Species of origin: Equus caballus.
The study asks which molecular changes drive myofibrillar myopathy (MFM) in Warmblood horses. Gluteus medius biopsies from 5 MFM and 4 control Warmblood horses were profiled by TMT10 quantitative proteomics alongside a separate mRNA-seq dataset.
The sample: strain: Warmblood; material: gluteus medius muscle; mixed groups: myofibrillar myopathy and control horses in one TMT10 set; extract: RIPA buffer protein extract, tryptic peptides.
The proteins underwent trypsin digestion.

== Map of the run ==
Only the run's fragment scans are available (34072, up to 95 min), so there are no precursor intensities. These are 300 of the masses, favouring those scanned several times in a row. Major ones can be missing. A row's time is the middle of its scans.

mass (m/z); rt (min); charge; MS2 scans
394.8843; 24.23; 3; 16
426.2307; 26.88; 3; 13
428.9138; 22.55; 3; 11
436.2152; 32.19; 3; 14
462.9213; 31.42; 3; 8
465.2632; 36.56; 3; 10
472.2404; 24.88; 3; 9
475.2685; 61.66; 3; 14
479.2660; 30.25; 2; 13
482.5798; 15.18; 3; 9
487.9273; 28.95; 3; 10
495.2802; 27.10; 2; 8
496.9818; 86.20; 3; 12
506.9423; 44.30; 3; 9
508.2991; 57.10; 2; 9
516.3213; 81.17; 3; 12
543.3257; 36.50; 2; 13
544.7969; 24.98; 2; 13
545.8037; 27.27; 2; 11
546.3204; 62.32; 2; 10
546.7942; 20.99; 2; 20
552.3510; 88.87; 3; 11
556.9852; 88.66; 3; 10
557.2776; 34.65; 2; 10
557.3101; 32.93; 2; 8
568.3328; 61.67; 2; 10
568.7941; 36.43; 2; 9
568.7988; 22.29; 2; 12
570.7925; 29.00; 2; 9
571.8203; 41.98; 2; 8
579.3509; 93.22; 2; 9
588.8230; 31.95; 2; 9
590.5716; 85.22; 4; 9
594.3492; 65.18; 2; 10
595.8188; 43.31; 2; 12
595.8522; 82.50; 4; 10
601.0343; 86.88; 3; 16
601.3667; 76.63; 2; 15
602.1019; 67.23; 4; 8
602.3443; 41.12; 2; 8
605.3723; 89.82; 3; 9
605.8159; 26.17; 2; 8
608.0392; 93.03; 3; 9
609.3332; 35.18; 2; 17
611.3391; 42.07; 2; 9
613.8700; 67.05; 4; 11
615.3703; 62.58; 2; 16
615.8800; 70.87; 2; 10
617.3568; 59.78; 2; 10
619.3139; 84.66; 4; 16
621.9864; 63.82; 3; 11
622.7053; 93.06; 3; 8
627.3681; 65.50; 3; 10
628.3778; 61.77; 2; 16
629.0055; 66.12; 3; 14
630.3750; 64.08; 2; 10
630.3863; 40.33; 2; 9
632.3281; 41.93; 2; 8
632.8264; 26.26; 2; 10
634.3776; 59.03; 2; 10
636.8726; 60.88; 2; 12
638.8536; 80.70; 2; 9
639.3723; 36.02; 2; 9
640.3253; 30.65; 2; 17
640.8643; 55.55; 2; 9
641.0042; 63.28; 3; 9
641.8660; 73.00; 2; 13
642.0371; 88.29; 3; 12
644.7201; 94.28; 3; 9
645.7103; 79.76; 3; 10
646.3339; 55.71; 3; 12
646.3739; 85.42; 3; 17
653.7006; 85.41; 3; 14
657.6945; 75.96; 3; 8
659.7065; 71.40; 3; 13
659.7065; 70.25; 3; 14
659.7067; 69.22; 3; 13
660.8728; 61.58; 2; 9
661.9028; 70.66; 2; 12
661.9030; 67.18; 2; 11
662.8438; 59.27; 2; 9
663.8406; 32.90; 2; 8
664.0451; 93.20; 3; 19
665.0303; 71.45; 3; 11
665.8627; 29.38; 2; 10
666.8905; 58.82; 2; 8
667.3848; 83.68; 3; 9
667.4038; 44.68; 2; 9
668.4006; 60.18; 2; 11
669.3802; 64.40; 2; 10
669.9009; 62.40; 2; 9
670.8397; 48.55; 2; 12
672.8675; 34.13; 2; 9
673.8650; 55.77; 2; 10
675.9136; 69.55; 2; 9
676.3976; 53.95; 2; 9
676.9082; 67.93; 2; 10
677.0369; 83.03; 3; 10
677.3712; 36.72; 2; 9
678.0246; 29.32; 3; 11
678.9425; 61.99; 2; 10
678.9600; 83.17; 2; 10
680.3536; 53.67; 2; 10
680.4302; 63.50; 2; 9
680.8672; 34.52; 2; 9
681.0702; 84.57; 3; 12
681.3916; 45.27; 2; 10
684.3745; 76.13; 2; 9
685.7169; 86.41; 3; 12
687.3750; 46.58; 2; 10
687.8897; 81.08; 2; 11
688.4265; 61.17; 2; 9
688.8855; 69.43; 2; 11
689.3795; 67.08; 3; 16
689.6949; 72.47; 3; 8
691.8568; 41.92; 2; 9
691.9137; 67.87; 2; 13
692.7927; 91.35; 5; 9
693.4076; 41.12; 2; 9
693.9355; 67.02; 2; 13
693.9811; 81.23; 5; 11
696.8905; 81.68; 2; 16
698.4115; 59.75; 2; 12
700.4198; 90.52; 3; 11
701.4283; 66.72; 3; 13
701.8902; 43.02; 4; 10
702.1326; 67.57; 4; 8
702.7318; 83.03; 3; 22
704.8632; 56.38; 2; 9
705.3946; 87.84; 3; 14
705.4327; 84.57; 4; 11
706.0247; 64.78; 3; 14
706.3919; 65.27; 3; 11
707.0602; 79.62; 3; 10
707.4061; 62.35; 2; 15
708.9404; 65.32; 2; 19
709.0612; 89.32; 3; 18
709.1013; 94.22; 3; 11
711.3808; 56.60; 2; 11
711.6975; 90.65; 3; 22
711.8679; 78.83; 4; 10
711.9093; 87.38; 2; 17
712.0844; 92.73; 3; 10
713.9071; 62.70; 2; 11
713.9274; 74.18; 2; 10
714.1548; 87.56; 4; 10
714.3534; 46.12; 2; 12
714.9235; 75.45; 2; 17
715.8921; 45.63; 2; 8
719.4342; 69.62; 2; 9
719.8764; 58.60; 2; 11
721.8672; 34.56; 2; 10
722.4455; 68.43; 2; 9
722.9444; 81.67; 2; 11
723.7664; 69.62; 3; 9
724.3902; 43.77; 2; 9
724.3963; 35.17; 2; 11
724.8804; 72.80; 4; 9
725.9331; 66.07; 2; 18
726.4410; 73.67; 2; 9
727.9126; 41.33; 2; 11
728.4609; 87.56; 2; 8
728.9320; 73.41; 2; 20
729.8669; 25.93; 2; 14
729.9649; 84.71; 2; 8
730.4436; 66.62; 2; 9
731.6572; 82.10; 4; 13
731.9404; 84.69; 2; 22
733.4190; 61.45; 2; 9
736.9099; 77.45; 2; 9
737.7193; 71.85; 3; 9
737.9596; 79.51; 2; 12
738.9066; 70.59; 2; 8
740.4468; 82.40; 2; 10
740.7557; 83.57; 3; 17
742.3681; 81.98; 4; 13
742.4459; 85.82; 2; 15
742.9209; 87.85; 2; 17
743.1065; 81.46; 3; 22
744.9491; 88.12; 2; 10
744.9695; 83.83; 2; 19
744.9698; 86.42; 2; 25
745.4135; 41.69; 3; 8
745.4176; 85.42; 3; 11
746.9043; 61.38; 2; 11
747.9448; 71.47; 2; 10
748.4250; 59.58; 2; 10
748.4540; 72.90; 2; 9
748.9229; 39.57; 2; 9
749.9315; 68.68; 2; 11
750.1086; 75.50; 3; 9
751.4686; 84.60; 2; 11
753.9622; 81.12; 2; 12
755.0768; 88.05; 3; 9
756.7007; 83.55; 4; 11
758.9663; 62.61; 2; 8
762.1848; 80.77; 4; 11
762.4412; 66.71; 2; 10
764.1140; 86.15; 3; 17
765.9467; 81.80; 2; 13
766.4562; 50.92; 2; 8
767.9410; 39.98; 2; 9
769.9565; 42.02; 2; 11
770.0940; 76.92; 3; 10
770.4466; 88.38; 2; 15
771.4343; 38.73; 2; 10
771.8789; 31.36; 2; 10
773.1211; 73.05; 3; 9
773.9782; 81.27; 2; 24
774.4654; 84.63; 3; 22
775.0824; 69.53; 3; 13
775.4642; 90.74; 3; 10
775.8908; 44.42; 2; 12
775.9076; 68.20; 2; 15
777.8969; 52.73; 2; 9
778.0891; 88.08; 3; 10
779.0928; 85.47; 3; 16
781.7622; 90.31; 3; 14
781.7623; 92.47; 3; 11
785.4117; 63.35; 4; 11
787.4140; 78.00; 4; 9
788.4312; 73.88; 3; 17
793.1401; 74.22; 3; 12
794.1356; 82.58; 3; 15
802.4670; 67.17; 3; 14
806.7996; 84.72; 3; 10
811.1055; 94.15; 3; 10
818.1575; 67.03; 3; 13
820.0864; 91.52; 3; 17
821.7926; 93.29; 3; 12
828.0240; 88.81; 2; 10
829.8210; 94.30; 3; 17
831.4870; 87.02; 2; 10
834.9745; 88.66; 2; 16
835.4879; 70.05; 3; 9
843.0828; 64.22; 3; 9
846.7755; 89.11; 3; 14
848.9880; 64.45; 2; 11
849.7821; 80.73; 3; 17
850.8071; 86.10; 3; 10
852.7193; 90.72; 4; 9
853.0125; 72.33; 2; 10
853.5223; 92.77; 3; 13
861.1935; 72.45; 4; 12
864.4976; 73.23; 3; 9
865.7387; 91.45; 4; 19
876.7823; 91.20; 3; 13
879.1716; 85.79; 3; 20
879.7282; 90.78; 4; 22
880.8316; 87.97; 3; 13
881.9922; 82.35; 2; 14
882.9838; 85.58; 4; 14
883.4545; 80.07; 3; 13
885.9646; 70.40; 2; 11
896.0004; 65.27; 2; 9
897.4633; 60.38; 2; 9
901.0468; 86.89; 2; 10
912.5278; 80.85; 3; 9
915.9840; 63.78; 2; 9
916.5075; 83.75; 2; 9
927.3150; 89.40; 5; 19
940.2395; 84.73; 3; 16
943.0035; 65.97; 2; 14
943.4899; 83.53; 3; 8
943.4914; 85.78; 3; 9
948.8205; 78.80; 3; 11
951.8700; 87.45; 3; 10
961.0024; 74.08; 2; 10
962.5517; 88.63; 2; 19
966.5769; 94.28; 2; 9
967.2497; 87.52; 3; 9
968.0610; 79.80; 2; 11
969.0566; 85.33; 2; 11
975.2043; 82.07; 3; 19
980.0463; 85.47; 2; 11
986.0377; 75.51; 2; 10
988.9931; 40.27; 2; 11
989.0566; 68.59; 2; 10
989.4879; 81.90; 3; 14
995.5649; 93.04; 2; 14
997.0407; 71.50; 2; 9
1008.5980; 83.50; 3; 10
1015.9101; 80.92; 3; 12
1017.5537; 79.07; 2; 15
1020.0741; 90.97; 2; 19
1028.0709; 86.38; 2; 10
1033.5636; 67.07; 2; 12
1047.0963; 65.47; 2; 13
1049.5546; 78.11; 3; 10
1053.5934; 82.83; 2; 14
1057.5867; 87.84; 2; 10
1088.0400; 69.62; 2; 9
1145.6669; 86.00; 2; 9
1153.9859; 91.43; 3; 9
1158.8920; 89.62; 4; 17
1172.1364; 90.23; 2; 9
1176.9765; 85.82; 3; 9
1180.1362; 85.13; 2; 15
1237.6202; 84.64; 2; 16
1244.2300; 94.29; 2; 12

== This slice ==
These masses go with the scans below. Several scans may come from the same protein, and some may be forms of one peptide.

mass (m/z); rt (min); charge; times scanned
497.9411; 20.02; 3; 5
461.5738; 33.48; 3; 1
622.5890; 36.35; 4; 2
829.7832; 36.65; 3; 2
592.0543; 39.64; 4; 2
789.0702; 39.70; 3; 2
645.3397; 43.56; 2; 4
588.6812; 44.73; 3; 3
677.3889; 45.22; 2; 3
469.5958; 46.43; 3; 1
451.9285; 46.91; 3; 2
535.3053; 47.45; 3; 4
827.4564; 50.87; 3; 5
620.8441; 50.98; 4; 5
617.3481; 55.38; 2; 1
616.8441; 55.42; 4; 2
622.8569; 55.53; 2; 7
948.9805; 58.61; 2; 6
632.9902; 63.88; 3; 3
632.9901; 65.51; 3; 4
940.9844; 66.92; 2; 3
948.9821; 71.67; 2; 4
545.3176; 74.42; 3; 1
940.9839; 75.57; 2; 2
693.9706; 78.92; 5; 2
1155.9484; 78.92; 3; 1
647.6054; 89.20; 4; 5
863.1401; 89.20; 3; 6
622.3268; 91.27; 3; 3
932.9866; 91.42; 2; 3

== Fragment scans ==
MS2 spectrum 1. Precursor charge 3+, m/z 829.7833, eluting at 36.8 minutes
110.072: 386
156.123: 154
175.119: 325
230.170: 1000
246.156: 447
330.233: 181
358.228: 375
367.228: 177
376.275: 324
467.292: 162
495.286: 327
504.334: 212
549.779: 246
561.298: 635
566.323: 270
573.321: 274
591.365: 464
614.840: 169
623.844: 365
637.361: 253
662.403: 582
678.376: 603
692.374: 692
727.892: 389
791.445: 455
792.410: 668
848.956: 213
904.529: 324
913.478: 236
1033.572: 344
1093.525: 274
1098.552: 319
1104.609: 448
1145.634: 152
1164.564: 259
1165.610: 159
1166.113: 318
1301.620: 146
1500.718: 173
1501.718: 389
Putative IDs:
1. (tmt)-HK(tmt)YEETHAELEASQK(tmt), 0.99
Protein: Myosin-1 (MYH1, Q8MJV0)
Peak assignments: 110.072 = Imm-H | 230.170 = whole tag | 367.228 = b1 | 376.275 = y1 | 504.334 = y2 | 573.321 = b5²⁺ | 591.365 = y3 | 614.840 = b6-H2O²⁺ | 623.844 = b6²⁺ | 662.403 = y4 | 692.374 = b7²⁺ | 727.892 = b8²⁺ | 791.445 = y5 | 792.410 = b9²⁺ | 848.956 = b10²⁺ | 904.529 = y6 | 913.478 = b11²⁺ | 1033.572 = y7 | 1104.609 = y8 | 1145.634 = b5
Another precursor seems to contribute: (tmt)-GAHAAFQADVSEAR (2+, m/z 829.92): 175.119 = y1 | 246.156 = y2 | 358.228 = b2 | 495.286 = b3 | 561.298 = y5 | 566.323 = b4 | 637.361 = b5 | 1093.525 = y10 | 1098.552 = b9 | 1164.564 = y11 | 1301.620 = y12

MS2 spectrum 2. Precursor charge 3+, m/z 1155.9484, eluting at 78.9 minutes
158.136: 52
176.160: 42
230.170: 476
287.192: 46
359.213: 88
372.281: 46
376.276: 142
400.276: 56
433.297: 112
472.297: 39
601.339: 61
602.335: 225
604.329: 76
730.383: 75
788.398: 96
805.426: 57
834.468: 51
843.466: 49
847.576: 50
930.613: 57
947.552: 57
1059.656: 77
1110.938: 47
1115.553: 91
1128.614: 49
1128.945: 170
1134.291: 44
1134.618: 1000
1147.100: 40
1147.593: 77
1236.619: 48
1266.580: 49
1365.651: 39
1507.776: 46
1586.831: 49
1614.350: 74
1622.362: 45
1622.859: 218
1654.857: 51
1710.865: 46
Putative IDs:
1. (tmt)-ELEEISERLEEAGGATSAQIEM(ox)NK(tmt)K(tmt), 0.90
Protein: Myosin-1 (MYH1, Q8MJV0) (or a close relative)
Peak assignments: 230.170 = whole tag | 359.213 = b1 | 376.276 = y1 | 472.297 = b2 | 601.339 = b3 | 730.383 = b4 | 843.466 = b5 | 847.576 = y3 | 930.613 = y4-CH4SO | 1059.656 = y5-CH4SO | 1115.553 = b19²⁺ | 1134.618 = precursor-CH4SO³⁺ | 1236.619 = b21²⁺

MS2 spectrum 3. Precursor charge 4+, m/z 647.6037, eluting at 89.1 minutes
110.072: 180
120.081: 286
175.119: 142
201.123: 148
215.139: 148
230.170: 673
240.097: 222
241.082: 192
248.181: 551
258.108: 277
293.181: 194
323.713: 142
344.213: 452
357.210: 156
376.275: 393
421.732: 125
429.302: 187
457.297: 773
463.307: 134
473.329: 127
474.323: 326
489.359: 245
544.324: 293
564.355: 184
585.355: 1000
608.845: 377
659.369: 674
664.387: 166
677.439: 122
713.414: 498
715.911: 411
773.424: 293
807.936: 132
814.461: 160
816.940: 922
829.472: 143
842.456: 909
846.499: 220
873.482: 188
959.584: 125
Putative IDs:
1. (tmt)-NLQQEISDLTEQIAEGGK(tmt)R, 0.99
Protein: Myosin-1 (MYH1, Q8MJV0) (or a close relative)
Peak assignments: 175.119 = y1 | 201.123 = internal-IS | 215.139 = internal-LT | 230.170 = whole tag | 240.097 = internal-QE-H2O | 258.108 = internal-QE | 323.713 = y4²⁺ | 344.213 = b1 | 429.302 = a2 | 457.297 = b2 | 544.324 = y8²⁺ | 585.355 = b3 | 608.845 = y9²⁺ | 659.369 = y10²⁺ | 713.414 = b4 | 715.911 = y11²⁺ | 773.424 = y12²⁺ | 807.936 = y13-H2O²⁺ | 814.461 = a5 | 816.940 = y13²⁺ | 829.472 = y6-NH3 | 842.456 = b5 | 846.499 = y6 | 873.482 = y14²⁺ | 959.584 = y7

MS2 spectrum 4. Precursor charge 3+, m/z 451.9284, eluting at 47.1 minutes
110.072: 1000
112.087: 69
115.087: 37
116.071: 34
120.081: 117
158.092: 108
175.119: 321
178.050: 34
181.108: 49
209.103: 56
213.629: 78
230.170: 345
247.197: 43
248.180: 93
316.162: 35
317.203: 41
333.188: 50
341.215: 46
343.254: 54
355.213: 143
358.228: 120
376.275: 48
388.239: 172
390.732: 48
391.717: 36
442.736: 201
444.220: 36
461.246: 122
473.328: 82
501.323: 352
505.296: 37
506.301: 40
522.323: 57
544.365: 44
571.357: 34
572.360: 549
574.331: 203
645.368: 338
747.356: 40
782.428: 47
Putative IDs:
1. (tmt)-SALAHALQSAR, 0.99
Protein: Myosin-1 (MYH1, Q8MJV0)
Peak assignments: 110.072 = Imm-H | 112.087 = Imm-R-NH3 | 158.092 = y1-NH3 | 175.119 = y1 | 181.108 = internal-AH-CO | 209.103 = internal-AH | 230.170 = whole tag | 316.162 = y3-NH3 | 317.203 = b1 | 333.188 = y3 | 355.213 = b5²⁺ | 388.239 = b2 | 390.732 = b6²⁺ | 391.717 = y7²⁺ | 444.220 = y4-NH3 | 461.246 = y4 | 473.328 = a3 | 501.323 = b3 | 544.365 = a4 | 572.360 = b4 | 574.331 = y5 | 645.368 = y6 | 782.428 = y7

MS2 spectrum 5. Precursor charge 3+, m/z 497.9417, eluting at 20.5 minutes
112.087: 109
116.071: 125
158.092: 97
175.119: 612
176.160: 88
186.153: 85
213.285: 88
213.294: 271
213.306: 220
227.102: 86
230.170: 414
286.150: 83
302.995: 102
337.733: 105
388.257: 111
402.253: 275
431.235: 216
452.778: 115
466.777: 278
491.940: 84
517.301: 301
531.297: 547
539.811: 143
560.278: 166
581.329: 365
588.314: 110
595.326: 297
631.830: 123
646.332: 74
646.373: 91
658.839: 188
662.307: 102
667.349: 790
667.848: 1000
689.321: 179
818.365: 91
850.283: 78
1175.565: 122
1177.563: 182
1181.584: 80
Putative IDs:
1. (tmt)-SK(tmt)EEEQQR, 0.99
Protein: Myosin-1 (MYH1, Q8MJV0) (or a close relative)
Peak assignments: 112.087 = Imm-R-NH3 | 158.092 = y1-NH3 | 175.119 = y1 | 230.170 = whole tag | 286.150 = y2-NH3 | 337.733 = b2²⁺ | 402.253 = b3²⁺ | 431.235 = y3 | 466.777 = b4²⁺ | 491.940 = precursor-H2O³⁺ | 531.297 = b5²⁺ | 560.278 = y4 | 588.314 = y7²⁺ | 595.326 = b6²⁺ | 689.321 = y5 | 818.365 = y6

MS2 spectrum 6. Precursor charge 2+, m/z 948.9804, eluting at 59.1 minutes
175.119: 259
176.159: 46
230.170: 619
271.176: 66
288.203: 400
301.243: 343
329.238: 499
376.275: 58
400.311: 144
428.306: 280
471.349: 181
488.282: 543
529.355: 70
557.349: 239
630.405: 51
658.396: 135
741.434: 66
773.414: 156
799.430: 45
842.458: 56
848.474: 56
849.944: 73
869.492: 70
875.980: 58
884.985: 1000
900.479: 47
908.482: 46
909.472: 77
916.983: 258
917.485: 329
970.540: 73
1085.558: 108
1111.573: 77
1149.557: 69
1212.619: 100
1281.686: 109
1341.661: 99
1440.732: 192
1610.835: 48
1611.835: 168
Putative IDs:
1. (tmt)-VVETM(ox)QTM(ox)LDAEIR, 0.99
Protein: Myosin-1 (MYH1, Q8MJV0) (or a close relative)
Peak assignments: 175.119 = y1 | 230.170 = whole tag | 271.176 = y2-NH3 | 288.203 = y2 | 301.243 = a1 | 329.238 = b1 | 400.311 = a2 | 428.306 = b2 | 488.282 = y4 | 529.355 = a3 | 557.349 = b3 | 630.405 = a4 | 658.396 = b4 | 741.434 = b5-CH4SO | 799.430 = y7-CH4SO | 869.492 = b6-CH4SO | 900.479 = y8-CH4SO | 916.983 = precursor-CH4SO²⁺ | 917.485 = precursor-CH4SO²⁺ iso1 | 970.540 = b7-CH4SO

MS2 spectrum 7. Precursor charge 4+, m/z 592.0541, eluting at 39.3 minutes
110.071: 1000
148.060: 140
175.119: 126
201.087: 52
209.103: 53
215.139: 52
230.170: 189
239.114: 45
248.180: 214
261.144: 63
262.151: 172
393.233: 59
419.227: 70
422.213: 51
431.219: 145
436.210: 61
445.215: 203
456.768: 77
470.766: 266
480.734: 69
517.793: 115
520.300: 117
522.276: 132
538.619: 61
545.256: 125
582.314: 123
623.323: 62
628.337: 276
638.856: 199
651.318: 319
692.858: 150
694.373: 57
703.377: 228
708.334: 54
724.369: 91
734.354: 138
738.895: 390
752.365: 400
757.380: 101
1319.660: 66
Putative IDs:
1. (tmt)-YEETHAELEASQK(tmt)ESR, 0.99
Protein: Myosin-1 (MYH1, Q8MJV0)
Peak assignments: 110.071 = Imm-H | 175.119 = y1 | 201.087 = internal-AE | 209.103 = internal-HA | 230.170 = whole tag | 239.114 = internal-TH | 262.151 = y2 | 393.233 = b1 | 436.210 = b5-H2O²⁺ | 445.215 = b5²⁺ | 480.734 = b6²⁺ | 517.793 = y7²⁺ | 522.276 = b2 | 538.619 = y12³⁺ | 545.256 = b7²⁺ | 582.314 = y8²⁺ | 623.323 = a3 | 638.856 = y9²⁺ | 651.318 = b3 | 694.373 = y10-H2O²⁺ | 703.377 = y10²⁺ | 724.369 = a4 | 734.354 = b4-H2O | 738.895 = y11²⁺ | 752.365 = b4

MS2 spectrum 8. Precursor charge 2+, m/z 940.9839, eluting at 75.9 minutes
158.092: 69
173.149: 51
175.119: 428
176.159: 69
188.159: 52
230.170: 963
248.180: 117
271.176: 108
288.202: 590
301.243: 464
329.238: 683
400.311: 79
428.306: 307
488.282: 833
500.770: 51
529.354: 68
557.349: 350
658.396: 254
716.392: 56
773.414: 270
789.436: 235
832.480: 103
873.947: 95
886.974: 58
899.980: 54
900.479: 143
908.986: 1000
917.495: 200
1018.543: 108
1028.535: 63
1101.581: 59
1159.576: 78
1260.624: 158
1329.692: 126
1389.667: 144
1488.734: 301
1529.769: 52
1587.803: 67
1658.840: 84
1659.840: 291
Against scan 6, the neutral mass is about 15.99 Da lighter. Recurring here: scan 6's b1, b2, b3, b4, y1, y2 and y4.
Putative IDs:
1. (tmt)-VVETMQTM(ox)LDAEIR, 0.99
Protein: Myosin-1 (MYH1, Q8MJV0) (or a close relative)
Peak assignments: 158.092 = y1-NH3 | 175.119 = y1 | 230.170 = whole tag | 271.176 = y2-NH3 | 288.202 = y2 | 301.243 = a1 | 329.238 = b1 | 400.311 = a2 | 428.306 = b2 | 488.282 = y4 | 529.354 = a3 | 557.349 = b3 | 658.396 = b4 | 716.392 = y6 | 789.436 = b5 | 900.479 = y8-CH4SO | 908.986 = precursor-CH4SO²⁺ | 917.495 = b6 | 1018.543 = b7 | 1028.535 = y9-CH4SO | 1101.581 = b8-CH4SO | 1159.576 = y10-CH4SO | 1260.624 = y11-CH4SO | 1329.692 = b10-CH4SO | 1389.667 = y12-CH4SO | 1488.734 = y13-CH4SO | 1529.769 = b12-CH4SO

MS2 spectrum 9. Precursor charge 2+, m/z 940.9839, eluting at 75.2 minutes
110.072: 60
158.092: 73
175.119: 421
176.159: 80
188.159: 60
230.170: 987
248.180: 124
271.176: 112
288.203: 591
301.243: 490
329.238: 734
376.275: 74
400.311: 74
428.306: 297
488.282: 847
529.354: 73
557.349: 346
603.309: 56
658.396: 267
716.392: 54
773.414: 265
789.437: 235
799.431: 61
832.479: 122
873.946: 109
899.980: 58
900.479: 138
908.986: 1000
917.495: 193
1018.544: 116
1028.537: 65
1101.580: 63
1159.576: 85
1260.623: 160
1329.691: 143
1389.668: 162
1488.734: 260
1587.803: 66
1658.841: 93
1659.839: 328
Same precursor as scan 8. Shared peaks include that scan's b4, b5, b6, b7, y1, y2, y4 and y6.
Putative IDs:
1. (tmt)-VVETMQTM(ox)LDAEIR, 0.99
Protein: Myosin-1 (MYH1, Q8MJV0) (or a close relative)
Peak assignments: 158.092 = y1-NH3 | 175.119 = y1 | 230.170 = whole tag | 271.176 = y2-NH3 | 288.203 = y2 | 301.243 = a1 | 329.238 = b1 | 400.311 = a2 | 428.306 = b2 | 488.282 = y4 | 529.354 = a3 | 557.349 = b3 | 603.309 = y5 | 658.396 = b4 | 716.392 = y6 | 789.437 = b5 | 799.431 = y7-CH4SO | 900.479 = y8-CH4SO | 908.986 = precursor-CH4SO²⁺ | 917.495 = b6 | 1018.544 = b7 | 1028.537 = y9-CH4SO | 1101.580 = b8-CH4SO | 1159.576 = y10-CH4SO | 1260.623 = y11-CH4SO | 1329.691 = b10-CH4SO | 1389.668 = y12-CH4SO | 1488.734 = y13-CH4SO

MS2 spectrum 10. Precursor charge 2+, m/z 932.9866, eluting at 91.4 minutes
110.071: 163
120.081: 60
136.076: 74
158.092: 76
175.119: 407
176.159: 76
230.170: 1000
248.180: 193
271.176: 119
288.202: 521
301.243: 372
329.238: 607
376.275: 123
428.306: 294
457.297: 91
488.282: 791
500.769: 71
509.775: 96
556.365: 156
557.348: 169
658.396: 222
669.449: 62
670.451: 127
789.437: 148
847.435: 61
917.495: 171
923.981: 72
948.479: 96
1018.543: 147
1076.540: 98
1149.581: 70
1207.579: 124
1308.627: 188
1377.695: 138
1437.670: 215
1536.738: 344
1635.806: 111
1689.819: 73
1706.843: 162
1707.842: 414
Against scan 8, the neutral mass is about 15.99 Da lighter. Shared peaks include that scan's b3, b4, b5, b6, b7, y1, y2 and y4.
Putative IDs:
1. (tmt)-VVETMQTMLDAEIR, 0.99
Protein: Myosin-1 (MYH1, Q8MJV0) (or a close relative)
Peak assignments: 158.092 = y1-NH3 | 175.119 = y1 | 230.170 = whole tag | 271.176 = y2-NH3 | 288.202 = y2 | 301.243 = a1 | 329.238 = b1 | 428.306 = b2 | 488.282 = y4 | 557.348 = b3 | 658.396 = b4 | 789.437 = b5 | 847.435 = y7 | 917.495 = b6 | 923.981 = precursor-H2O²⁺ | 948.479 = y8 | 1018.543 = b7 | 1076.540 = y9 | 1149.581 = b8 | 1207.579 = y10 | 1308.627 = y11 | 1377.695 = b10 | 1437.670 = y12 | 1536.738 = y13

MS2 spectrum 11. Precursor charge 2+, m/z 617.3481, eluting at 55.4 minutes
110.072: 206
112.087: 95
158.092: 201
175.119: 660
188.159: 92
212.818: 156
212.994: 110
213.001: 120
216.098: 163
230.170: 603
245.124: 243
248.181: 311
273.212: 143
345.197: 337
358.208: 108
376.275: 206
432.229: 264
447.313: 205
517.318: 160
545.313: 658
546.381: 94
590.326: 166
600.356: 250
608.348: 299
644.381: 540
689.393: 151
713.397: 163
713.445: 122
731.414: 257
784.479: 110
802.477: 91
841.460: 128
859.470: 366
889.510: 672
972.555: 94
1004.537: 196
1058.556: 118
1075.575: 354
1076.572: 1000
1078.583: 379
Putative IDs:
1. (tmt)-DSLVSQLSR, 0.99
Protein: Myosin-1 (MYH1, Q8MJV0)
Peak assignments: 112.087 = Imm-R-NH3 | 158.092 = y1-NH3 | 175.119 = y1 | 216.098 = internal-SQ | 230.170 = whole tag | 245.124 = y2-NH3 | 345.197 = b1 | 358.208 = y3-NH3 | 432.229 = b2 | 517.318 = a3 | 545.313 = b3 | 590.326 = y5 | 608.348 = precursor-H2O²⁺ | 644.381 = b4 | 689.393 = y6 | 713.397 = b5-H2O | 731.414 = b5 | 802.477 = y7 | 841.460 = b6-H2O | 859.470 = b6 | 889.510 = y8 | 972.555 = b7

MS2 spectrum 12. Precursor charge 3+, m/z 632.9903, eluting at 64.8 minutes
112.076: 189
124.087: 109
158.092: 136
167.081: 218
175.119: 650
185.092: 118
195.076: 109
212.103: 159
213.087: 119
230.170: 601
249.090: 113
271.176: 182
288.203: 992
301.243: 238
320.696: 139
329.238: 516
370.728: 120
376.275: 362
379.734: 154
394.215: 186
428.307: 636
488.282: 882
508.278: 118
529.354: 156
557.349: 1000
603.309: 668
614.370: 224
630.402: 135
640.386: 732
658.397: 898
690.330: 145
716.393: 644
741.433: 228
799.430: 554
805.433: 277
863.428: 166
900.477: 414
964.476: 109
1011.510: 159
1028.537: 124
Same neutral mass as scan 6, at another charge, but 6 min later. Shared peaks include that scan's b1, b2, b3, b4, y1, y2 and y4.
Putative IDs:
1. (tmt)-VVETM(ox)QTM(ox)LDAEIR, 0.99
Protein: Myosin-1 (MYH1, Q8MJV0) (or a close relative)
Peak assignments: 158.092 = y1-NH3 | 175.119 = y1 | 230.170 = whole tag | 249.090 = internal-TM(ox) | 271.176 = y2-NH3 | 288.203 = y2 | 301.243 = a1 | 329.238 = b1 | 428.307 = b2 | 488.282 = y4 | 529.354 = a3 | 557.349 = b3 | 603.309 = y5 | 630.402 = a4 | 640.386 = b4-H2O | 658.397 = b4 | 716.393 = y6 | 741.433 = b5-CH4SO | 799.430 = y7-CH4SO | 805.433 = b5 | 863.428 = y7 | 900.477 = y8-CH4SO | 964.476 = y8 | 1028.537 = y9-CH4SO

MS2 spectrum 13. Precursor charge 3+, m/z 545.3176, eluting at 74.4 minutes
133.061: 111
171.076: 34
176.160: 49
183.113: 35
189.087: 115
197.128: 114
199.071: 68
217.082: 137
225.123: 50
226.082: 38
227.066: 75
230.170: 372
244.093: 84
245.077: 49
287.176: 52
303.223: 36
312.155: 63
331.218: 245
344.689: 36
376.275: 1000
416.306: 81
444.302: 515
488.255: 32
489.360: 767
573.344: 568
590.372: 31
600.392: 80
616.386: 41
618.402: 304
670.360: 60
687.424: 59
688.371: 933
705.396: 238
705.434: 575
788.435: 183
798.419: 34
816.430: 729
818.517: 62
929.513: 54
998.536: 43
Putative IDs:
1. (tmt)-TLEDQLSELK(tmt), 0.99
Protein: Myosin-1 (MYH1, Q8MJV0)
Peak assignments: 189.087 = internal-SE-CO | 199.071 = internal-SE-H2O | 217.082 = internal-SE | 227.066 = internal-ED-H2O | 230.170 = whole tag | 244.093 = internal-DQ | 245.077 = internal-ED | 303.223 = a1 | 331.218 = b1 | 376.275 = y1 | 416.306 = a2 | 444.302 = b2 | 489.360 = y2 | 573.344 = b3 | 600.392 = y3-H2O | 618.402 = y3 | 670.360 = b4-H2O | 687.424 = y4-H2O | 688.371 = b4 | 705.434 = y4 | 788.435 = a5 | 798.419 = b5-H2O | 816.430 = b5 | 818.517 = y5 | 929.513 = b6 | 998.536 = b7-H2O

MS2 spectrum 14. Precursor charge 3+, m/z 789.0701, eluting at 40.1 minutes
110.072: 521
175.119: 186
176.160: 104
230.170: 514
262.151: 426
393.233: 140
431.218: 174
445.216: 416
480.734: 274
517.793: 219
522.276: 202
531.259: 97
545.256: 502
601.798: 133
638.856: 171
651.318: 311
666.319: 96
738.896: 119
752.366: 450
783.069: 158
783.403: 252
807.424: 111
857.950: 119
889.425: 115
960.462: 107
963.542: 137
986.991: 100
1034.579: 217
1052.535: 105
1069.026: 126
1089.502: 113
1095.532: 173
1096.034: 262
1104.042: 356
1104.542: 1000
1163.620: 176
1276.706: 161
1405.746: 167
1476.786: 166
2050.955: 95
The same neutral mass as scan 7, at another charge. Shared peaks include that scan's b5²⁺, b6²⁺, b7²⁺, y1, y2, y7²⁺, y9²⁺ and y11²⁺.
Putative IDs:
1. (tmt)-YEETHAELEASQK(tmt)ESR, 0.99
Protein: Myosin-1 (MYH1, Q8MJV0)
Peak assignments: 110.072 = Imm-H | 175.119 = y1 | 230.170 = whole tag | 262.151 = y2 | 393.233 = b1 | 445.216 = b5²⁺ | 480.734 = b6²⁺ | 517.793 = y7²⁺ | 522.276 = b2 | 545.256 = b7²⁺ | 601.798 = b8²⁺ | 638.856 = y9²⁺ | 651.318 = b3 | 666.319 = b9²⁺ | 738.896 = y11²⁺ | 752.366 = b4 | 783.069 = precursor-H2O³⁺ | 783.403 = precursor-NH3³⁺ | 807.424 = y12²⁺ | 857.950 = y13²⁺ | 889.425 = b5 | 960.462 = b6 | 963.542 = y6 | 986.991 = y15²⁺ | 1034.579 = y7 | 1052.535 = b14²⁺ | 1089.502 = b7 | 1163.620 = y8 | 1276.706 = y9 | 1405.746 = y10 | 1476.786 = y11

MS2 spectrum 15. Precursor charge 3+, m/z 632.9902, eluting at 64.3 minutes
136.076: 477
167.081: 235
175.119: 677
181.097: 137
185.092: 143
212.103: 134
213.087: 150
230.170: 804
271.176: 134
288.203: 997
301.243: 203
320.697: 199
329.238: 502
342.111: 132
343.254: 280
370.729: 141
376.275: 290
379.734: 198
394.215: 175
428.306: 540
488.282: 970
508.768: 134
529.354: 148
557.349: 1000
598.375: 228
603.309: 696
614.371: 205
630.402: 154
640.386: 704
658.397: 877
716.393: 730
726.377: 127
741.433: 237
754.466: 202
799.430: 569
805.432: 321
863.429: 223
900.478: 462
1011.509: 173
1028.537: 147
Same precursor as scan 12. The peaks in common include that scan's b4, b5, y1, y2, y4, y5, y6 and y7.
Putative IDs:
1. (tmt)-VVETM(ox)QTM(ox)LDAEIR, 0.99
Protein: Myosin-1 (MYH1, Q8MJV0) (or a close relative)
Peak assignments: 175.119 = y1 | 230.170 = whole tag | 271.176 = y2-NH3 | 288.203 = y2 | 301.243 = a1 | 329.238 = b1 | 428.306 = b2 | 488.282 = y4 | 529.354 = a3 | 557.349 = b3 | 603.309 = y5 | 630.402 = a4 | 640.386 = b4-H2O | 658.397 = b4 | 716.393 = y6 | 741.433 = b5-CH4SO | 799.430 = y7-CH4SO | 805.432 = b5 | 863.429 = y7 | 900.478 = y8-CH4SO | 1028.537 = y9-CH4SO

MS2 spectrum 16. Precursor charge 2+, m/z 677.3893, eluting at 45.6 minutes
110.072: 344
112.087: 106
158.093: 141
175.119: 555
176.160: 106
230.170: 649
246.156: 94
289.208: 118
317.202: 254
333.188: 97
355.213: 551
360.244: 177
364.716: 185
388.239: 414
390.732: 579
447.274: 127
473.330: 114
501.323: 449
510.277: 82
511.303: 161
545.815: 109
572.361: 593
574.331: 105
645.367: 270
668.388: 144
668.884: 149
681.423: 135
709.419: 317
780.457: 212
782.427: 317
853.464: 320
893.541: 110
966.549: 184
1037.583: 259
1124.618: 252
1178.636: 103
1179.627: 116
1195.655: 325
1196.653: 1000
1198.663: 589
The same neutral mass as scan 4, in a different charge state, but 2 min earlier. Recurring here: scan 4's b4, b5²⁺, b6²⁺, y1, y3, y5, y6 and y7.
Putative IDs:
1. (tmt)-SALAHALQSAR, 0.99
Protein: Myosin-1 (MYH1, Q8MJV0)
Peak assignments: 110.072 = Imm-H | 112.087 = Imm-R-NH3 | 158.093 = y1-NH3 | 175.119 = y1 | 230.170 = whole tag | 246.156 = y2 | 289.208 = a1 | 317.202 = b1 | 333.188 = y3 | 355.213 = b5²⁺ | 360.244 = a2 | 388.239 = b2 | 390.732 = b6²⁺ | 447.274 = b7²⁺ | 473.330 = a3 | 501.323 = b3 | 511.303 = b8²⁺ | 545.815 = b9-H2O²⁺ | 572.361 = b4 | 574.331 = y5 | 645.367 = y6 | 668.388 = precursor-H2O²⁺ | 668.884 = precursor-NH3²⁺ | 681.423 = a5 | 709.419 = b5 | 780.457 = b6 | 782.427 = y7 | 853.464 = y8 | 893.541 = b7 | 966.549 = y9 | 1037.583 = y10

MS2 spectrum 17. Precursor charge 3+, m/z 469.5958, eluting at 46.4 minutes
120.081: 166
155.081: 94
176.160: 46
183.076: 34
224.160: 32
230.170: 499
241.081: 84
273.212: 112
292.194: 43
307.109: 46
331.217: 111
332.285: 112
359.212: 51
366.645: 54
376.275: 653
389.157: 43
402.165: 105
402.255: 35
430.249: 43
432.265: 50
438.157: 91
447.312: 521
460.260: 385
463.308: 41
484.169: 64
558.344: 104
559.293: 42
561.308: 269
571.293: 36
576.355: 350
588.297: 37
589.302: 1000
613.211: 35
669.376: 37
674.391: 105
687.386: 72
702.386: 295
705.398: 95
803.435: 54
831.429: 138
Putative IDs:
1. (tmt)-TEELEEAK(tmt), 0.99
Protein: Myosin-1 (MYH1, Q8MJV0) (or a close relative)
Peak assignments: 224.160 = y2²⁺ | 230.170 = whole tag | 331.217 = b1 | 376.275 = y1 | 432.265 = a2 | 447.312 = y2 | 460.260 = b2 | 558.344 = y3-H2O | 561.308 = a3 | 571.293 = b3-H2O | 576.355 = y3 | 589.302 = b3 | 674.391 = a4 | 687.386 = y4-H2O | 702.386 = b4 | 705.398 = y4 | 803.435 = a5 | 831.429 = b5

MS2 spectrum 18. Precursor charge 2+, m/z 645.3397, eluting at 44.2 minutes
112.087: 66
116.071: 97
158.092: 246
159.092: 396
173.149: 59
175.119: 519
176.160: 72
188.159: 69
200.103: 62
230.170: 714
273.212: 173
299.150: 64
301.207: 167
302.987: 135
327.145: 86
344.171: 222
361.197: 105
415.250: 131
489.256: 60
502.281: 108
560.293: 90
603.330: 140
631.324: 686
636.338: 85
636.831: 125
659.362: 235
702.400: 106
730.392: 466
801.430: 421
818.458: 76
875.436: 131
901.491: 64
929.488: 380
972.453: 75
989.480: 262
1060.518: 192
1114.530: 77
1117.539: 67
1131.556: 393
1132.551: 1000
Putative IDs:
1. (tmt)-ANSEVAQWR, 0.99
Protein: Myosin-1 (MYH1, Q8MJV0) (or a close relative)
Peak assignments: 112.087 = Imm-R-NH3 | 158.092 = y1-NH3 | 159.092 = Imm-W | 175.119 = y1 | 200.103 = internal-AQ | 230.170 = whole tag | 273.212 = a1 | 301.207 = b1 | 344.171 = y2-NH3 | 361.197 = y2 | 415.250 = b2 | 489.256 = y3 | 502.281 = b3 | 560.293 = y4 | 603.330 = a4 | 631.324 = b4 | 636.338 = precursor-H2O²⁺ | 636.831 = precursor-NH3²⁺ | 659.362 = y5 | 702.400 = a5 | 730.392 = b5 | 801.430 = b6 | 875.436 = y7 | 901.491 = a7 | 929.488 = b7 | 972.453 = y8-NH3 | 989.480 = y8

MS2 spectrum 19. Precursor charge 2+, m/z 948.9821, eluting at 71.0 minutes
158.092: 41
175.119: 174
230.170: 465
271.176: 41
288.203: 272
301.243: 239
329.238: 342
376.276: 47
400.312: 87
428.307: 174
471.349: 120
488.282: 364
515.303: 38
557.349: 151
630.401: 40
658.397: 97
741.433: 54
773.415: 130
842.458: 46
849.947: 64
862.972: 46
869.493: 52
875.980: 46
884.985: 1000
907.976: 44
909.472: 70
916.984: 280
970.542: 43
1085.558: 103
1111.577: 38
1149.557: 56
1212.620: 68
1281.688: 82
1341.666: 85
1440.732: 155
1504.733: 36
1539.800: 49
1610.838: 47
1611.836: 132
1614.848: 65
The same neutral mass as scan 12, in a different charge state, but 6 min later. The peaks in common include scan 12's b1, b2, b3, b4, y1, y2 and y4.
Putative IDs:
1. (tmt)-VVETM(ox)QTM(ox)LDAEIR, 0.99
Protein: Myosin-1 (MYH1, Q8MJV0) (or a close relative)
Peak assignments: 158.092 = y1-NH3 | 175.119 = y1 | 230.170 = whole tag | 271.176 = y2-NH3 | 288.203 = y2 | 301.243 = a1 | 329.238 = b1 | 400.312 = a2 | 428.307 = b2 | 488.282 = y4 | 557.349 = b3 | 630.401 = a4 | 658.397 = b4 | 741.433 = b5-CH4SO | 869.493 = b6-CH4SO | 916.984 = precursor-CH4SO²⁺ | 970.542 = b7-CH4SO | 1504.733 = y13-CH4SO

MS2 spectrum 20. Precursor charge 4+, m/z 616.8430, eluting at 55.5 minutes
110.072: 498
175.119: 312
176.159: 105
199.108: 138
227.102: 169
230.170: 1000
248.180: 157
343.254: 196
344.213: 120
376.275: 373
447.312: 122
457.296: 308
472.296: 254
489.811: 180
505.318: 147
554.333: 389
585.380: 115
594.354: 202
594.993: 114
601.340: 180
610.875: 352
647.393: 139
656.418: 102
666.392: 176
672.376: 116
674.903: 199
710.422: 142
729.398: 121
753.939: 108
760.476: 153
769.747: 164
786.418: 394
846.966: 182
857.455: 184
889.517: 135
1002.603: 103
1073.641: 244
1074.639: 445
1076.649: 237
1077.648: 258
Putative IDs:
1. (tmt)-LEEAGGATSAQIEMNK(tmt)K(tmt), 0.99
Protein: Myosin-1 (MYH1, Q8MJV0) (or a close relative)
Peak assignments: 230.170 = whole tag | 343.254 = b1 | 376.275 = y1 | 472.296 = b2 | 489.811 = y4²⁺ | 554.333 = y5²⁺ | 601.340 = b3 | 610.875 = y6²⁺ | 666.392 = y7-NH3²⁺ | 672.376 = b4 | 674.903 = y7²⁺ | 710.422 = y8²⁺ | 729.398 = b5 | 753.939 = y9²⁺ | 786.418 = b6 | 857.455 = b7

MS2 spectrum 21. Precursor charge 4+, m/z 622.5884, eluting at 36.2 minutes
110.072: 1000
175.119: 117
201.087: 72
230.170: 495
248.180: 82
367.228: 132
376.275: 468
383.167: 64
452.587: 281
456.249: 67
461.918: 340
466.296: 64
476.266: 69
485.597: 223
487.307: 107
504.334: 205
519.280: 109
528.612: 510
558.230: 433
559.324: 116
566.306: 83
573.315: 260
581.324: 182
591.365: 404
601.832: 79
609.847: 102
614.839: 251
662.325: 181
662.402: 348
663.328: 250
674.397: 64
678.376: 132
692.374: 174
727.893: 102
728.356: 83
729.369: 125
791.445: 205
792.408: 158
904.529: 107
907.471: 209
Same neutral mass as scan 1, in a different charge state. Recurring here: that scan's b8²⁺, b9²⁺, y1, y2, y3, y4, y5 and y6.
Putative IDs:
1. (tmt)-HK(tmt)YEETHAELEASQK(tmt), 0.99
Protein: Myosin-1 (MYH1, Q8MJV0)
Peak assignments: 110.072 = Imm-H | 201.087 = internal-AE | 230.170 = whole tag | 367.228 = b1 | 376.275 = y1 | 461.918 = b7³⁺ | 485.597 = b8³⁺ | 487.307 = y2-NH3 | 504.334 = y2 | 528.612 = b9³⁺ | 566.306 = b10³⁺ | 573.315 = b5²⁺ | 591.365 = y3 | 614.839 = b6-H2O²⁺ | 662.402 = y4 | 692.374 = b7²⁺ | 727.893 = b8²⁺ | 791.445 = y5 | 792.408 = b9²⁺ | 904.529 = y6

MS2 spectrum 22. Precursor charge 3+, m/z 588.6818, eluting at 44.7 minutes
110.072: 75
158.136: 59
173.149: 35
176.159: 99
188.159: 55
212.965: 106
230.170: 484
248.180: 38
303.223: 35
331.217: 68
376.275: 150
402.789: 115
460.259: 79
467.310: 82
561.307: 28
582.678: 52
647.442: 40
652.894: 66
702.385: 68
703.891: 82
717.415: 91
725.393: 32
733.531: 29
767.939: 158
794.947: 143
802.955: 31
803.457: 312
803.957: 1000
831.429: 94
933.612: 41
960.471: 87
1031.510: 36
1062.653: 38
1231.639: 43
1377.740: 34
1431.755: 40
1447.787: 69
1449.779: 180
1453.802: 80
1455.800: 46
Compared with scan 17, the neutral mass is about 357.26 Da heavier. Shared peaks include that scan's b1, b2, b4, b5 and y1. Shifted by that mass, divided by the ion's charge: that scan's y2²⁺ to 402.789 (y3²⁺ here), y3 to 933.612 (y4 here), y4 to 1062.653 (y5 here).
Putative IDs:
1. (tmt)-TEELEEAK(tmt)K(tmt), 0.99
Protein: Myosin-1 (MYH1, Q8MJV0) (or a close relative)
Peak assignments: 230.170 = whole tag | 303.223 = a1 | 331.217 = b1 | 376.275 = y1 | 402.789 = y3²⁺ | 460.259 = b2 | 467.310 = y4²⁺ | 561.307 = a3 | 582.678 = precursor-H2O³⁺ | 652.894 = y7²⁺ | 702.385 = b4 | 717.415 = y8²⁺ | 733.531 = y2 | 831.429 = b5 | 933.612 = y4 | 960.471 = b6 | 1031.510 = b7 | 1062.653 = y5

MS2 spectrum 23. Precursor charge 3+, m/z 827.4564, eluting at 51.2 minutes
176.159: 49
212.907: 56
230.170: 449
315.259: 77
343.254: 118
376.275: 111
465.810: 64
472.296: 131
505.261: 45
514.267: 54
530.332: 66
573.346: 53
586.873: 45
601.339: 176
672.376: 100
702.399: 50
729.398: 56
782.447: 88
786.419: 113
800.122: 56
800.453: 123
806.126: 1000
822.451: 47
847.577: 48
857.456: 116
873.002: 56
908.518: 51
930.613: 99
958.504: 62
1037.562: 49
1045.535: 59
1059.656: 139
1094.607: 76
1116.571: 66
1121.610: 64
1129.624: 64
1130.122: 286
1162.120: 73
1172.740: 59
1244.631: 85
Compared with scan 20, the neutral mass is about 16.00 Da heavier. The peaks in common include that scan's b1, b2, b3, b4, b5, b6, b7 and y1.
Putative IDs:
1. (tmt)-LEEAGGATSAQIEM(ox)NK(tmt)K(tmt), 0.99
Protein: Myosin-1 (MYH1, Q8MJV0) (or a close relative)
Peak assignments: 230.170 = whole tag | 315.259 = a1 | 343.254 = b1 | 376.275 = y1 | 472.296 = b2 | 573.346 = a3 | 601.339 = b3 | 672.376 = b4 | 729.398 = b5 | 786.419 = b6 | 806.126 = precursor-CH4SO³⁺ | 847.577 = y3 | 857.456 = b7 | 930.613 = y4-CH4SO | 958.504 = b8 | 1045.535 = b9 | 1059.656 = y5-CH4SO | 1116.571 = b10 | 1172.740 = y6-CH4SO | 1244.631 = b11

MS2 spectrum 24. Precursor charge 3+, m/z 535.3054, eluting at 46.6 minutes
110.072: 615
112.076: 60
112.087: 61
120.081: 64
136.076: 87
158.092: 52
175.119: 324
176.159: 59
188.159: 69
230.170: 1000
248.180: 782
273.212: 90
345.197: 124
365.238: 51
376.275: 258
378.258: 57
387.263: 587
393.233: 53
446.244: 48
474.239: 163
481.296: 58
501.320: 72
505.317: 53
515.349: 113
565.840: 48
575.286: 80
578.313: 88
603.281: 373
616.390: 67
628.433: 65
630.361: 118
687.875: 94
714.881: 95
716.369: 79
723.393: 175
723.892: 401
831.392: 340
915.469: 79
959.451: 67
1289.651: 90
Putative IDs:
1. (tmt)-DEEIDQLK(tmt)R, 0.99
Protein: Myosin-1 (MYH1, Q8MJV0) (or a close relative)
Peak assignments: 112.087 = Imm-R-NH3 | 158.092 = y1-NH3 | 175.119 = y1 | 230.170 = whole tag | 345.197 = b1 | 387.263 = y4²⁺ | 446.244 = a2 | 474.239 = b2 | 501.320 = y6²⁺ | 515.349 = y2-NH3 | 565.840 = y7²⁺ | 575.286 = a3 | 603.281 = b3 | 628.433 = y3-NH3 | 630.361 = y8²⁺ | 716.369 = b4 | 831.392 = b5 | 959.451 = b6

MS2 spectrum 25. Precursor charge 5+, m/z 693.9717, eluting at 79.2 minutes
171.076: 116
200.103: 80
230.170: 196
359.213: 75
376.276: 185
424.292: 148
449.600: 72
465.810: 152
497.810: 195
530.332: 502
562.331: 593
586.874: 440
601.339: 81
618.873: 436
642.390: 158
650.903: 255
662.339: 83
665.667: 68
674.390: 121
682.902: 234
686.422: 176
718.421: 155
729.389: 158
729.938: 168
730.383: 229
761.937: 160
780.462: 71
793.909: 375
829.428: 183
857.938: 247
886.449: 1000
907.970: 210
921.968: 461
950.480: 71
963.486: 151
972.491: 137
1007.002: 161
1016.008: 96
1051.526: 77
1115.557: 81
Same neutral mass as scan 2, in a different charge state and at about the same time. The peaks in common include scan 2's b1, b3, b4, b19²⁺ and y1.
Putative IDs:
1. (tmt)-ELEEISERLEEAGGATSAQIEM(ox)NK(tmt)K(tmt), 0.99
Protein: Myosin-1 (MYH1, Q8MJV0) (or a close relative)
Peak assignments: 200.103 = internal-AQ | 230.170 = whole tag | 359.213 = b1 | 376.276 = y1 | 424.292 = y3²⁺ | 465.810 = y4-CH4SO²⁺ | 497.810 = y4²⁺ | 530.332 = y5-CH4SO²⁺ | 562.331 = y5²⁺ | 586.874 = y6-CH4SO²⁺ | 601.339 = b3 | 618.873 = y6²⁺ | 650.903 = y7-CH4SO²⁺ | 674.390 = y7-NH3²⁺ | 682.902 = y7²⁺ | 686.422 = y8-CH4SO²⁺ | 718.421 = y8²⁺ | 729.389 = b10²⁺ | 729.938 = y9-CH4SO²⁺ | 730.383 = b4 | 761.937 = y9²⁺ | 793.909 = b11²⁺ | 829.428 = b12²⁺ | 857.938 = b13²⁺ | 886.449 = b14²⁺ | 921.968 = b15²⁺ | 963.486 = b16-H2O²⁺ | 972.491 = b16²⁺ | 1007.002 = b17-H2O²⁺ | 1016.008 = b17²⁺ | 1051.526 = b18²⁺ | 1115.557 = b19²⁺

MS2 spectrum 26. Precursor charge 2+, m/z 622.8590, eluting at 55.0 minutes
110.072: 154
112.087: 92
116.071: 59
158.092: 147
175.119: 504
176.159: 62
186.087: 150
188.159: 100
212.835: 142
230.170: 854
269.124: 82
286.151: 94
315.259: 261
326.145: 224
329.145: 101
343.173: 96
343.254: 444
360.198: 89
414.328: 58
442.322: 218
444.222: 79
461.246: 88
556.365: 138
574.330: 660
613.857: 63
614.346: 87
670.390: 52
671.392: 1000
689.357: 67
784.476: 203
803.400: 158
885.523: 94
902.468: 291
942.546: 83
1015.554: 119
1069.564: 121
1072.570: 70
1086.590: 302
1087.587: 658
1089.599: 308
Putative IDs:
1. (tmt)-LVNDLTGQR, 0.99
Protein: Myosin-1 (MYH1, Q8MJV0)
Peak assignments: 112.087 = Imm-R-NH3 | 158.092 = y1-NH3 | 175.119 = y1 | 186.087 = internal-GQ | 230.170 = whole tag | 286.151 = y2-NH3 | 315.259 = a1 | 329.145 = internal-VND | 343.173 = y3-NH3 | 343.254 = b1 | 360.198 = y3 | 414.328 = a2 | 442.322 = b2 | 444.222 = y4-NH3 | 461.246 = y4 | 556.365 = b3 | 574.330 = y5 | 613.857 = precursor-H2O²⁺ | 614.346 = precursor-NH3²⁺ | 671.392 = b4 | 689.357 = y6 | 784.476 = b5 | 803.400 = y7 | 885.523 = b6 | 902.468 = y8 | 942.546 = b7

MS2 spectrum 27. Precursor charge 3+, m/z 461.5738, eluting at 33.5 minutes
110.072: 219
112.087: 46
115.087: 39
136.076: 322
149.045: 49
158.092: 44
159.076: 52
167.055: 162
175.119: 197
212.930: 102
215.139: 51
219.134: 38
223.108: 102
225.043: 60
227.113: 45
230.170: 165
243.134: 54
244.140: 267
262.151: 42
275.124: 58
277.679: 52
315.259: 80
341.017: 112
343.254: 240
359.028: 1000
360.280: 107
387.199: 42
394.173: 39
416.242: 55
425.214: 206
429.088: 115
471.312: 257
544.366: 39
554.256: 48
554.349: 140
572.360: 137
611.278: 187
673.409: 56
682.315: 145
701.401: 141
Putative IDs:
1. (tmt)-LQTEAGEYSR, 0.99
Protein: Myosin-1 (MYH1, Q8MJV0)
Peak assignments: 112.087 = Imm-R-NH3 | 136.076 = Imm-Y | 158.092 = y1-NH3 | 175.119 = y1 | 230.170 = whole tag | 244.140 = y2-H2O | 262.151 = y2 | 315.259 = a1 | 343.254 = b1 | 425.214 = y3 | 471.312 = b2 | 544.366 = a3 | 554.256 = y4 | 554.349 = b3-H2O | 572.360 = b3 | 611.278 = y5 | 673.409 = a4 | 682.315 = y6 | 701.401 = b4

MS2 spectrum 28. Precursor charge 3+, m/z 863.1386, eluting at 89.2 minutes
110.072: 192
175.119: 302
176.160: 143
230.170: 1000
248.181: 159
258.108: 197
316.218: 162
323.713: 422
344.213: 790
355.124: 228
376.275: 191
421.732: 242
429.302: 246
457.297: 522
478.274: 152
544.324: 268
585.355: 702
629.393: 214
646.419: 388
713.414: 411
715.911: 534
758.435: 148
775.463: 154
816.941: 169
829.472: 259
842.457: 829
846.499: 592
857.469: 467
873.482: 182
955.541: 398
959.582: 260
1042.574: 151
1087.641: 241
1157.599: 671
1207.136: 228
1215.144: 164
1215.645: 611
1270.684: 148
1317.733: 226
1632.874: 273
Same neutral mass as scan 3, at another charge and at about the same time. The peaks in common include scan 3's y1, y4²⁺, y6, y7, y8²⁺, y11²⁺, y13²⁺ and y14²⁺.
Putative IDs:
1. (tmt)-NLQQEISDLTEQIAEGGK(tmt)R, 0.99
Protein: Myosin-1 (MYH1, Q8MJV0) (or a close relative)
Peak assignments: 175.119 = y1 | 230.170 = whole tag | 258.108 = internal-QE | 316.218 = a1 | 323.713 = y4²⁺ | 344.213 = b1 | 429.302 = a2 | 457.297 = b2 | 544.324 = y8²⁺ | 585.355 = b3 | 629.393 = y4-NH3 | 646.419 = y4 | 713.414 = b4 | 715.911 = y11²⁺ | 758.435 = y5-NH3 | 775.463 = y5 | 816.941 = y13²⁺ | 829.472 = y6-NH3 | 842.457 = b5 | 846.499 = y6 | 857.469 = precursor-NH3³⁺ | 873.482 = y14²⁺ | 955.541 = b6 | 959.582 = y7 | 1042.574 = b7 | 1087.641 = y8 | 1157.599 = b8 | 1270.684 = b9 | 1317.733 = y10 | 1632.874 = y13

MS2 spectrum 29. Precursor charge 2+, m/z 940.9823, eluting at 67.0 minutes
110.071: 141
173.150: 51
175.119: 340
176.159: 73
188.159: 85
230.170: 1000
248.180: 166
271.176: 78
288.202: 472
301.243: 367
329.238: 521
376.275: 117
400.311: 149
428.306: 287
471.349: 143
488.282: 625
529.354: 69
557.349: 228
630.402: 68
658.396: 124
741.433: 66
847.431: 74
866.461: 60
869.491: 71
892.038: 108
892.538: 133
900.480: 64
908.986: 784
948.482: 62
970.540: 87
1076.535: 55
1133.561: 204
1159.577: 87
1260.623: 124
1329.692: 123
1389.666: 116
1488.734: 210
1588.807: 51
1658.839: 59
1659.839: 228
The same precursor as scan 8, but 9 min earlier. A modification may sit on another residue here, which would move the fragments between the two sites. The peaks in common include that scan's b1, b2, b3, b4, y1, y2 and y4.
Putative IDs:
1. (tmt)-VVETM(ox)QTMLDAEIR, 0.99
Protein: Myosin-1 (MYH1, Q8MJV0) (or a close relative)
Peak assignments: 175.119 = y1 | 230.170 = whole tag | 271.176 = y2-NH3 | 288.202 = y2 | 301.243 = a1 | 329.238 = b1 | 400.311 = a2 | 428.306 = b2 | 488.282 = y4 | 529.354 = a3 | 557.349 = b3 | 630.402 = a4 | 658.396 = b4 | 741.433 = b5-CH4SO | 847.431 = y7 | 869.491 = b6-CH4SO | 908.986 = precursor-CH4SO²⁺ | 948.482 = y8 | 970.540 = b7-CH4SO | 1076.535 = y9 | 1159.577 = y10-CH4SO | 1260.623 = y11-CH4SO | 1329.692 = b10-CH4SO | 1389.666 = y12-CH4SO | 1488.734 = y13-CH4SO

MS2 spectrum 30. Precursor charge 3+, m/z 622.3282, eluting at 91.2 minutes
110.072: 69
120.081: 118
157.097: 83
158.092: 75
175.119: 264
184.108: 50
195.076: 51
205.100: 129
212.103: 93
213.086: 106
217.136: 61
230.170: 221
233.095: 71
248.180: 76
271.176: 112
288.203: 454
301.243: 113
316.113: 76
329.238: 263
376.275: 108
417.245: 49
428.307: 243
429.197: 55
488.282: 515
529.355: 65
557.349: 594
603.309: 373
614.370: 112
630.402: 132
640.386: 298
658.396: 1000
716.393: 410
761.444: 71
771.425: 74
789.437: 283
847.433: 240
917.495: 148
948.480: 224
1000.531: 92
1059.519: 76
Same neutral mass as scan 10, in a different charge state and at about the same time. The peaks in common include that scan's b4, b5, b6, y1, y2, y4, y7 and y8.
Putative IDs:
1. (tmt)-VVETMQTMLDAEIR, 0.99
Protein: Myosin-1 (MYH1, Q8MJV0) (or a close relative)
Peak assignments: 158.092 = y1-NH3 | 175.119 = y1 | 205.100 = internal-TM-CO | 230.170 = whole tag | 233.095 = internal-TM | 271.176 = y2-NH3 | 288.203 = y2 | 301.243 = a1 | 316.113 = internal-DAE | 329.238 = b1 | 417.245 = y3 | 428.307 = b2 | 429.197 = internal-LDAE | 488.282 = y4 | 529.355 = a3 | 557.349 = b3 | 603.309 = y5 | 630.402 = a4 | 640.386 = b4-H2O | 658.396 = b4 | 716.393 = y6 | 761.444 = a5 | 771.425 = b5-H2O | 789.437 = b5 | 847.433 = y7 | 917.495 = b6 | 948.480 = y8 | 1000.531 = b7-H2O | 1059.519 = y9-NH3

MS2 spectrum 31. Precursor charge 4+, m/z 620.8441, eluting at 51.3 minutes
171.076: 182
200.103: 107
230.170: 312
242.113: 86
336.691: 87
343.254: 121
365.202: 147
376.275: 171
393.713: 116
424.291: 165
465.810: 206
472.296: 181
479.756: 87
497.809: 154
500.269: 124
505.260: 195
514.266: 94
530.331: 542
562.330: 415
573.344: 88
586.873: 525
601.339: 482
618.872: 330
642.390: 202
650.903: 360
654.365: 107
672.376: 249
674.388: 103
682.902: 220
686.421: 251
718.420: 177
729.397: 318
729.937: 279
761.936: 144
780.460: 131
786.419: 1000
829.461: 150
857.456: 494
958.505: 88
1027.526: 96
The same neutral mass as scan 23, at another charge and at about the same time. Shared peaks include that scan's b2, b3, b4, b5, b6, b7, b8 and y1.
Putative IDs:
1. (tmt)-LEEAGGATSAQIEM(ox)NK(tmt)K(tmt), 0.99
Protein: Myosin-1 (MYH1, Q8MJV0) (or a close relative)
Peak assignments: 200.103 = internal-AQ | 230.170 = whole tag | 343.254 = b1 | 376.275 = y1 | 424.291 = y3²⁺ | 465.810 = y4-CH4SO²⁺ | 472.296 = b2 | 497.809 = y4²⁺ | 530.331 = y5-CH4SO²⁺ | 562.330 = y5²⁺ | 573.344 = a3 | 586.873 = y6-CH4SO²⁺ | 601.339 = b3 | 618.872 = y6²⁺ | 650.903 = y7-CH4SO²⁺ | 654.365 = b4-H2O | 672.376 = b4 | 674.388 = y7-NH3²⁺ | 682.902 = y7²⁺ | 686.421 = y8-CH4SO²⁺ | 718.420 = y8²⁺ | 729.397 = b5 | 729.937 = y9-CH4SO²⁺ | 761.936 = y9²⁺ | 786.419 = b6 | 829.461 = a7 | 857.456 = b7 | 958.505 = b8 | 1027.526 = b9-H2O

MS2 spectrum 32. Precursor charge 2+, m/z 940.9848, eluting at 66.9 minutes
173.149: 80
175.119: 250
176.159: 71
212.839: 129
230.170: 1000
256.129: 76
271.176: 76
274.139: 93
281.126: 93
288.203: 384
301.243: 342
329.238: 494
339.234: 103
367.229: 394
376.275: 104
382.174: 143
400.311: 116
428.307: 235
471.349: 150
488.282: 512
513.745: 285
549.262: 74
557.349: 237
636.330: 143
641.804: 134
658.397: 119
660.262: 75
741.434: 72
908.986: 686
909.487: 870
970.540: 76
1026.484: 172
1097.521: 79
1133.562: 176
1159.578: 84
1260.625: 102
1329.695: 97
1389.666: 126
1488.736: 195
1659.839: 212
Same precursor as scan 8, but 9 min earlier. A modification may sit on another residue here, which would move the fragments between the two sites. Shared peaks include that scan's b1, b2, b3, b4, y1, y2 and y4.
Putative IDs:
1. (tmt)-VVETM(ox)QTMLDAEIR, 0.80
2. (tmt)-VVETMQTM(ox)LDAEIR, 0.15
Protein: Myosin-1 (MYH1, Q8MJV0) (or a close relative)
Peak assignments (first sequence): 175.119 = y1 | 230.170 = whole tag | 271.176 = y2-NH3 | 288.203 = y2 | 301.243 = a1 | 329.238 = b1 | 400.311 = a2 | 428.307 = b2 | 488.282 = y4 | 557.349 = b3 | 658.397 = b4 | 741.434 = b5-CH4SO | 908.986 = precursor-CH4SO²⁺ | 909.487 = precursor-CH4SO²⁺ iso1 | 970.540 = b7-CH4SO | 1159.578 = y10-CH4SO | 1260.625 = y11-CH4SO | 1329.695 = b10-CH4SO | 1389.666 = y12-CH4SO | 1488.736 = y13-CH4SO

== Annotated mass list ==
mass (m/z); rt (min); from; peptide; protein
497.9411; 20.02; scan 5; (tmt)-SK(tmt)EEEQQR; MYH1 (or a close relative)
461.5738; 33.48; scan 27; (tmt)-LQTEAGEYSR; MYH1
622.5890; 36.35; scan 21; (tmt)-HK(tmt)YEETHAELEASQK(tmt); MYH1
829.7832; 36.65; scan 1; (tmt)-HK(tmt)YEETHAELEASQK(tmt); MYH1
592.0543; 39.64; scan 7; (tmt)-YEETHAELEASQK(tmt)ESR; MYH1
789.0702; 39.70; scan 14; (tmt)-YEETHAELEASQK(tmt)ESR; MYH1
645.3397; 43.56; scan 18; (tmt)-ANSEVAQWR; MYH1 (or a close relative)
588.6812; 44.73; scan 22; (tmt)-TEELEEAK(tmt)K(tmt); MYH1 (or a close relative)
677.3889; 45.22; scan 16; (tmt)-SALAHALQSAR; MYH1
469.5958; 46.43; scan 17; (tmt)-TEELEEAK(tmt); MYH1 (or a close relative)
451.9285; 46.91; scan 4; (tmt)-SALAHALQSAR; MYH1
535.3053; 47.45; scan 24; (tmt)-DEEIDQLK(tmt)R; MYH1 (or a close relative)
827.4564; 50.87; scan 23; (tmt)-LEEAGGATSAQIEM(ox)NK(tmt)K(tmt); MYH1 (or a close relative)
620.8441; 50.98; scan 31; (tmt)-LEEAGGATSAQIEM(ox)NK(tmt)K(tmt); MYH1 (or a close relative)
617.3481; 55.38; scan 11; (tmt)-DSLVSQLSR; MYH1
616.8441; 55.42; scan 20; (tmt)-LEEAGGATSAQIEMNK(tmt)K(tmt); MYH1 (or a close relative)
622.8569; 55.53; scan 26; (tmt)-LVNDLTGQR; MYH1
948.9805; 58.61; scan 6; (tmt)-VVETM(ox)QTM(ox)LDAEIR; MYH1 (or a close relative)
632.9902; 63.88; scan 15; (tmt)-VVETM(ox)QTM(ox)LDAEIR; MYH1 (or a close relative)
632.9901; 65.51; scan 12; (tmt)-VVETM(ox)QTM(ox)LDAEIR; MYH1 (or a close relative)
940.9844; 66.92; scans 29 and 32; (tmt)-VVETM(ox)QTMLDAEIR; MYH1 (or a close relative)
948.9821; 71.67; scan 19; (tmt)-VVETM(ox)QTM(ox)LDAEIR; MYH1 (or a close relative)
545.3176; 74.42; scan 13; (tmt)-TLEDQLSELK(tmt); MYH1
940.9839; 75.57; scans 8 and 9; (tmt)-VVETMQTM(ox)LDAEIR; MYH1 (or a close relative)
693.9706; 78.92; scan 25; (tmt)-ELEEISERLEEAGGATSAQIEM(ox)NK(tmt)K(tmt); MYH1 (or a close relative)
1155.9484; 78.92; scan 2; (tmt)-ELEEISERLEEAGGATSAQIEM(ox)NK(tmt)K(tmt); MYH1 (or a close relative)
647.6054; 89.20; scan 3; (tmt)-NLQQEISDLTEQIAEGGK(tmt)R; MYH1 (or a close relative)
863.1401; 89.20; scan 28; (tmt)-NLQQEISDLTEQIAEGGK(tmt)R; MYH1 (or a close relative)
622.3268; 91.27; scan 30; (tmt)-VVETMQTMLDAEIR; MYH1 (or a close relative)
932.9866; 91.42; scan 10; (tmt)-VVETMQTMLDAEIR; MYH1 (or a close relative)

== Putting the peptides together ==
- Scans 1, 2, 3, 4, 5, 6, 7, 8, 9, 10, 11, 12, 13, 14, 15, 16, 17, 18, 19, 20, 21, 22, 23, 24, 25, 26, 27, 28, 29, 30, 31 and 32: 16 peptides of Myosin-1 (MYH1, Q8MJV0). These scans cover residues 1145-1169, 1254-1280, 1283-1292, 1298-1306, 1330-1340, 1367-1375, 1386-1394, 1461-1478, 1507-1525, 1583-1591 and 1596-1609 of its 1938 residues. 9 of the peptides could also come from a close relative.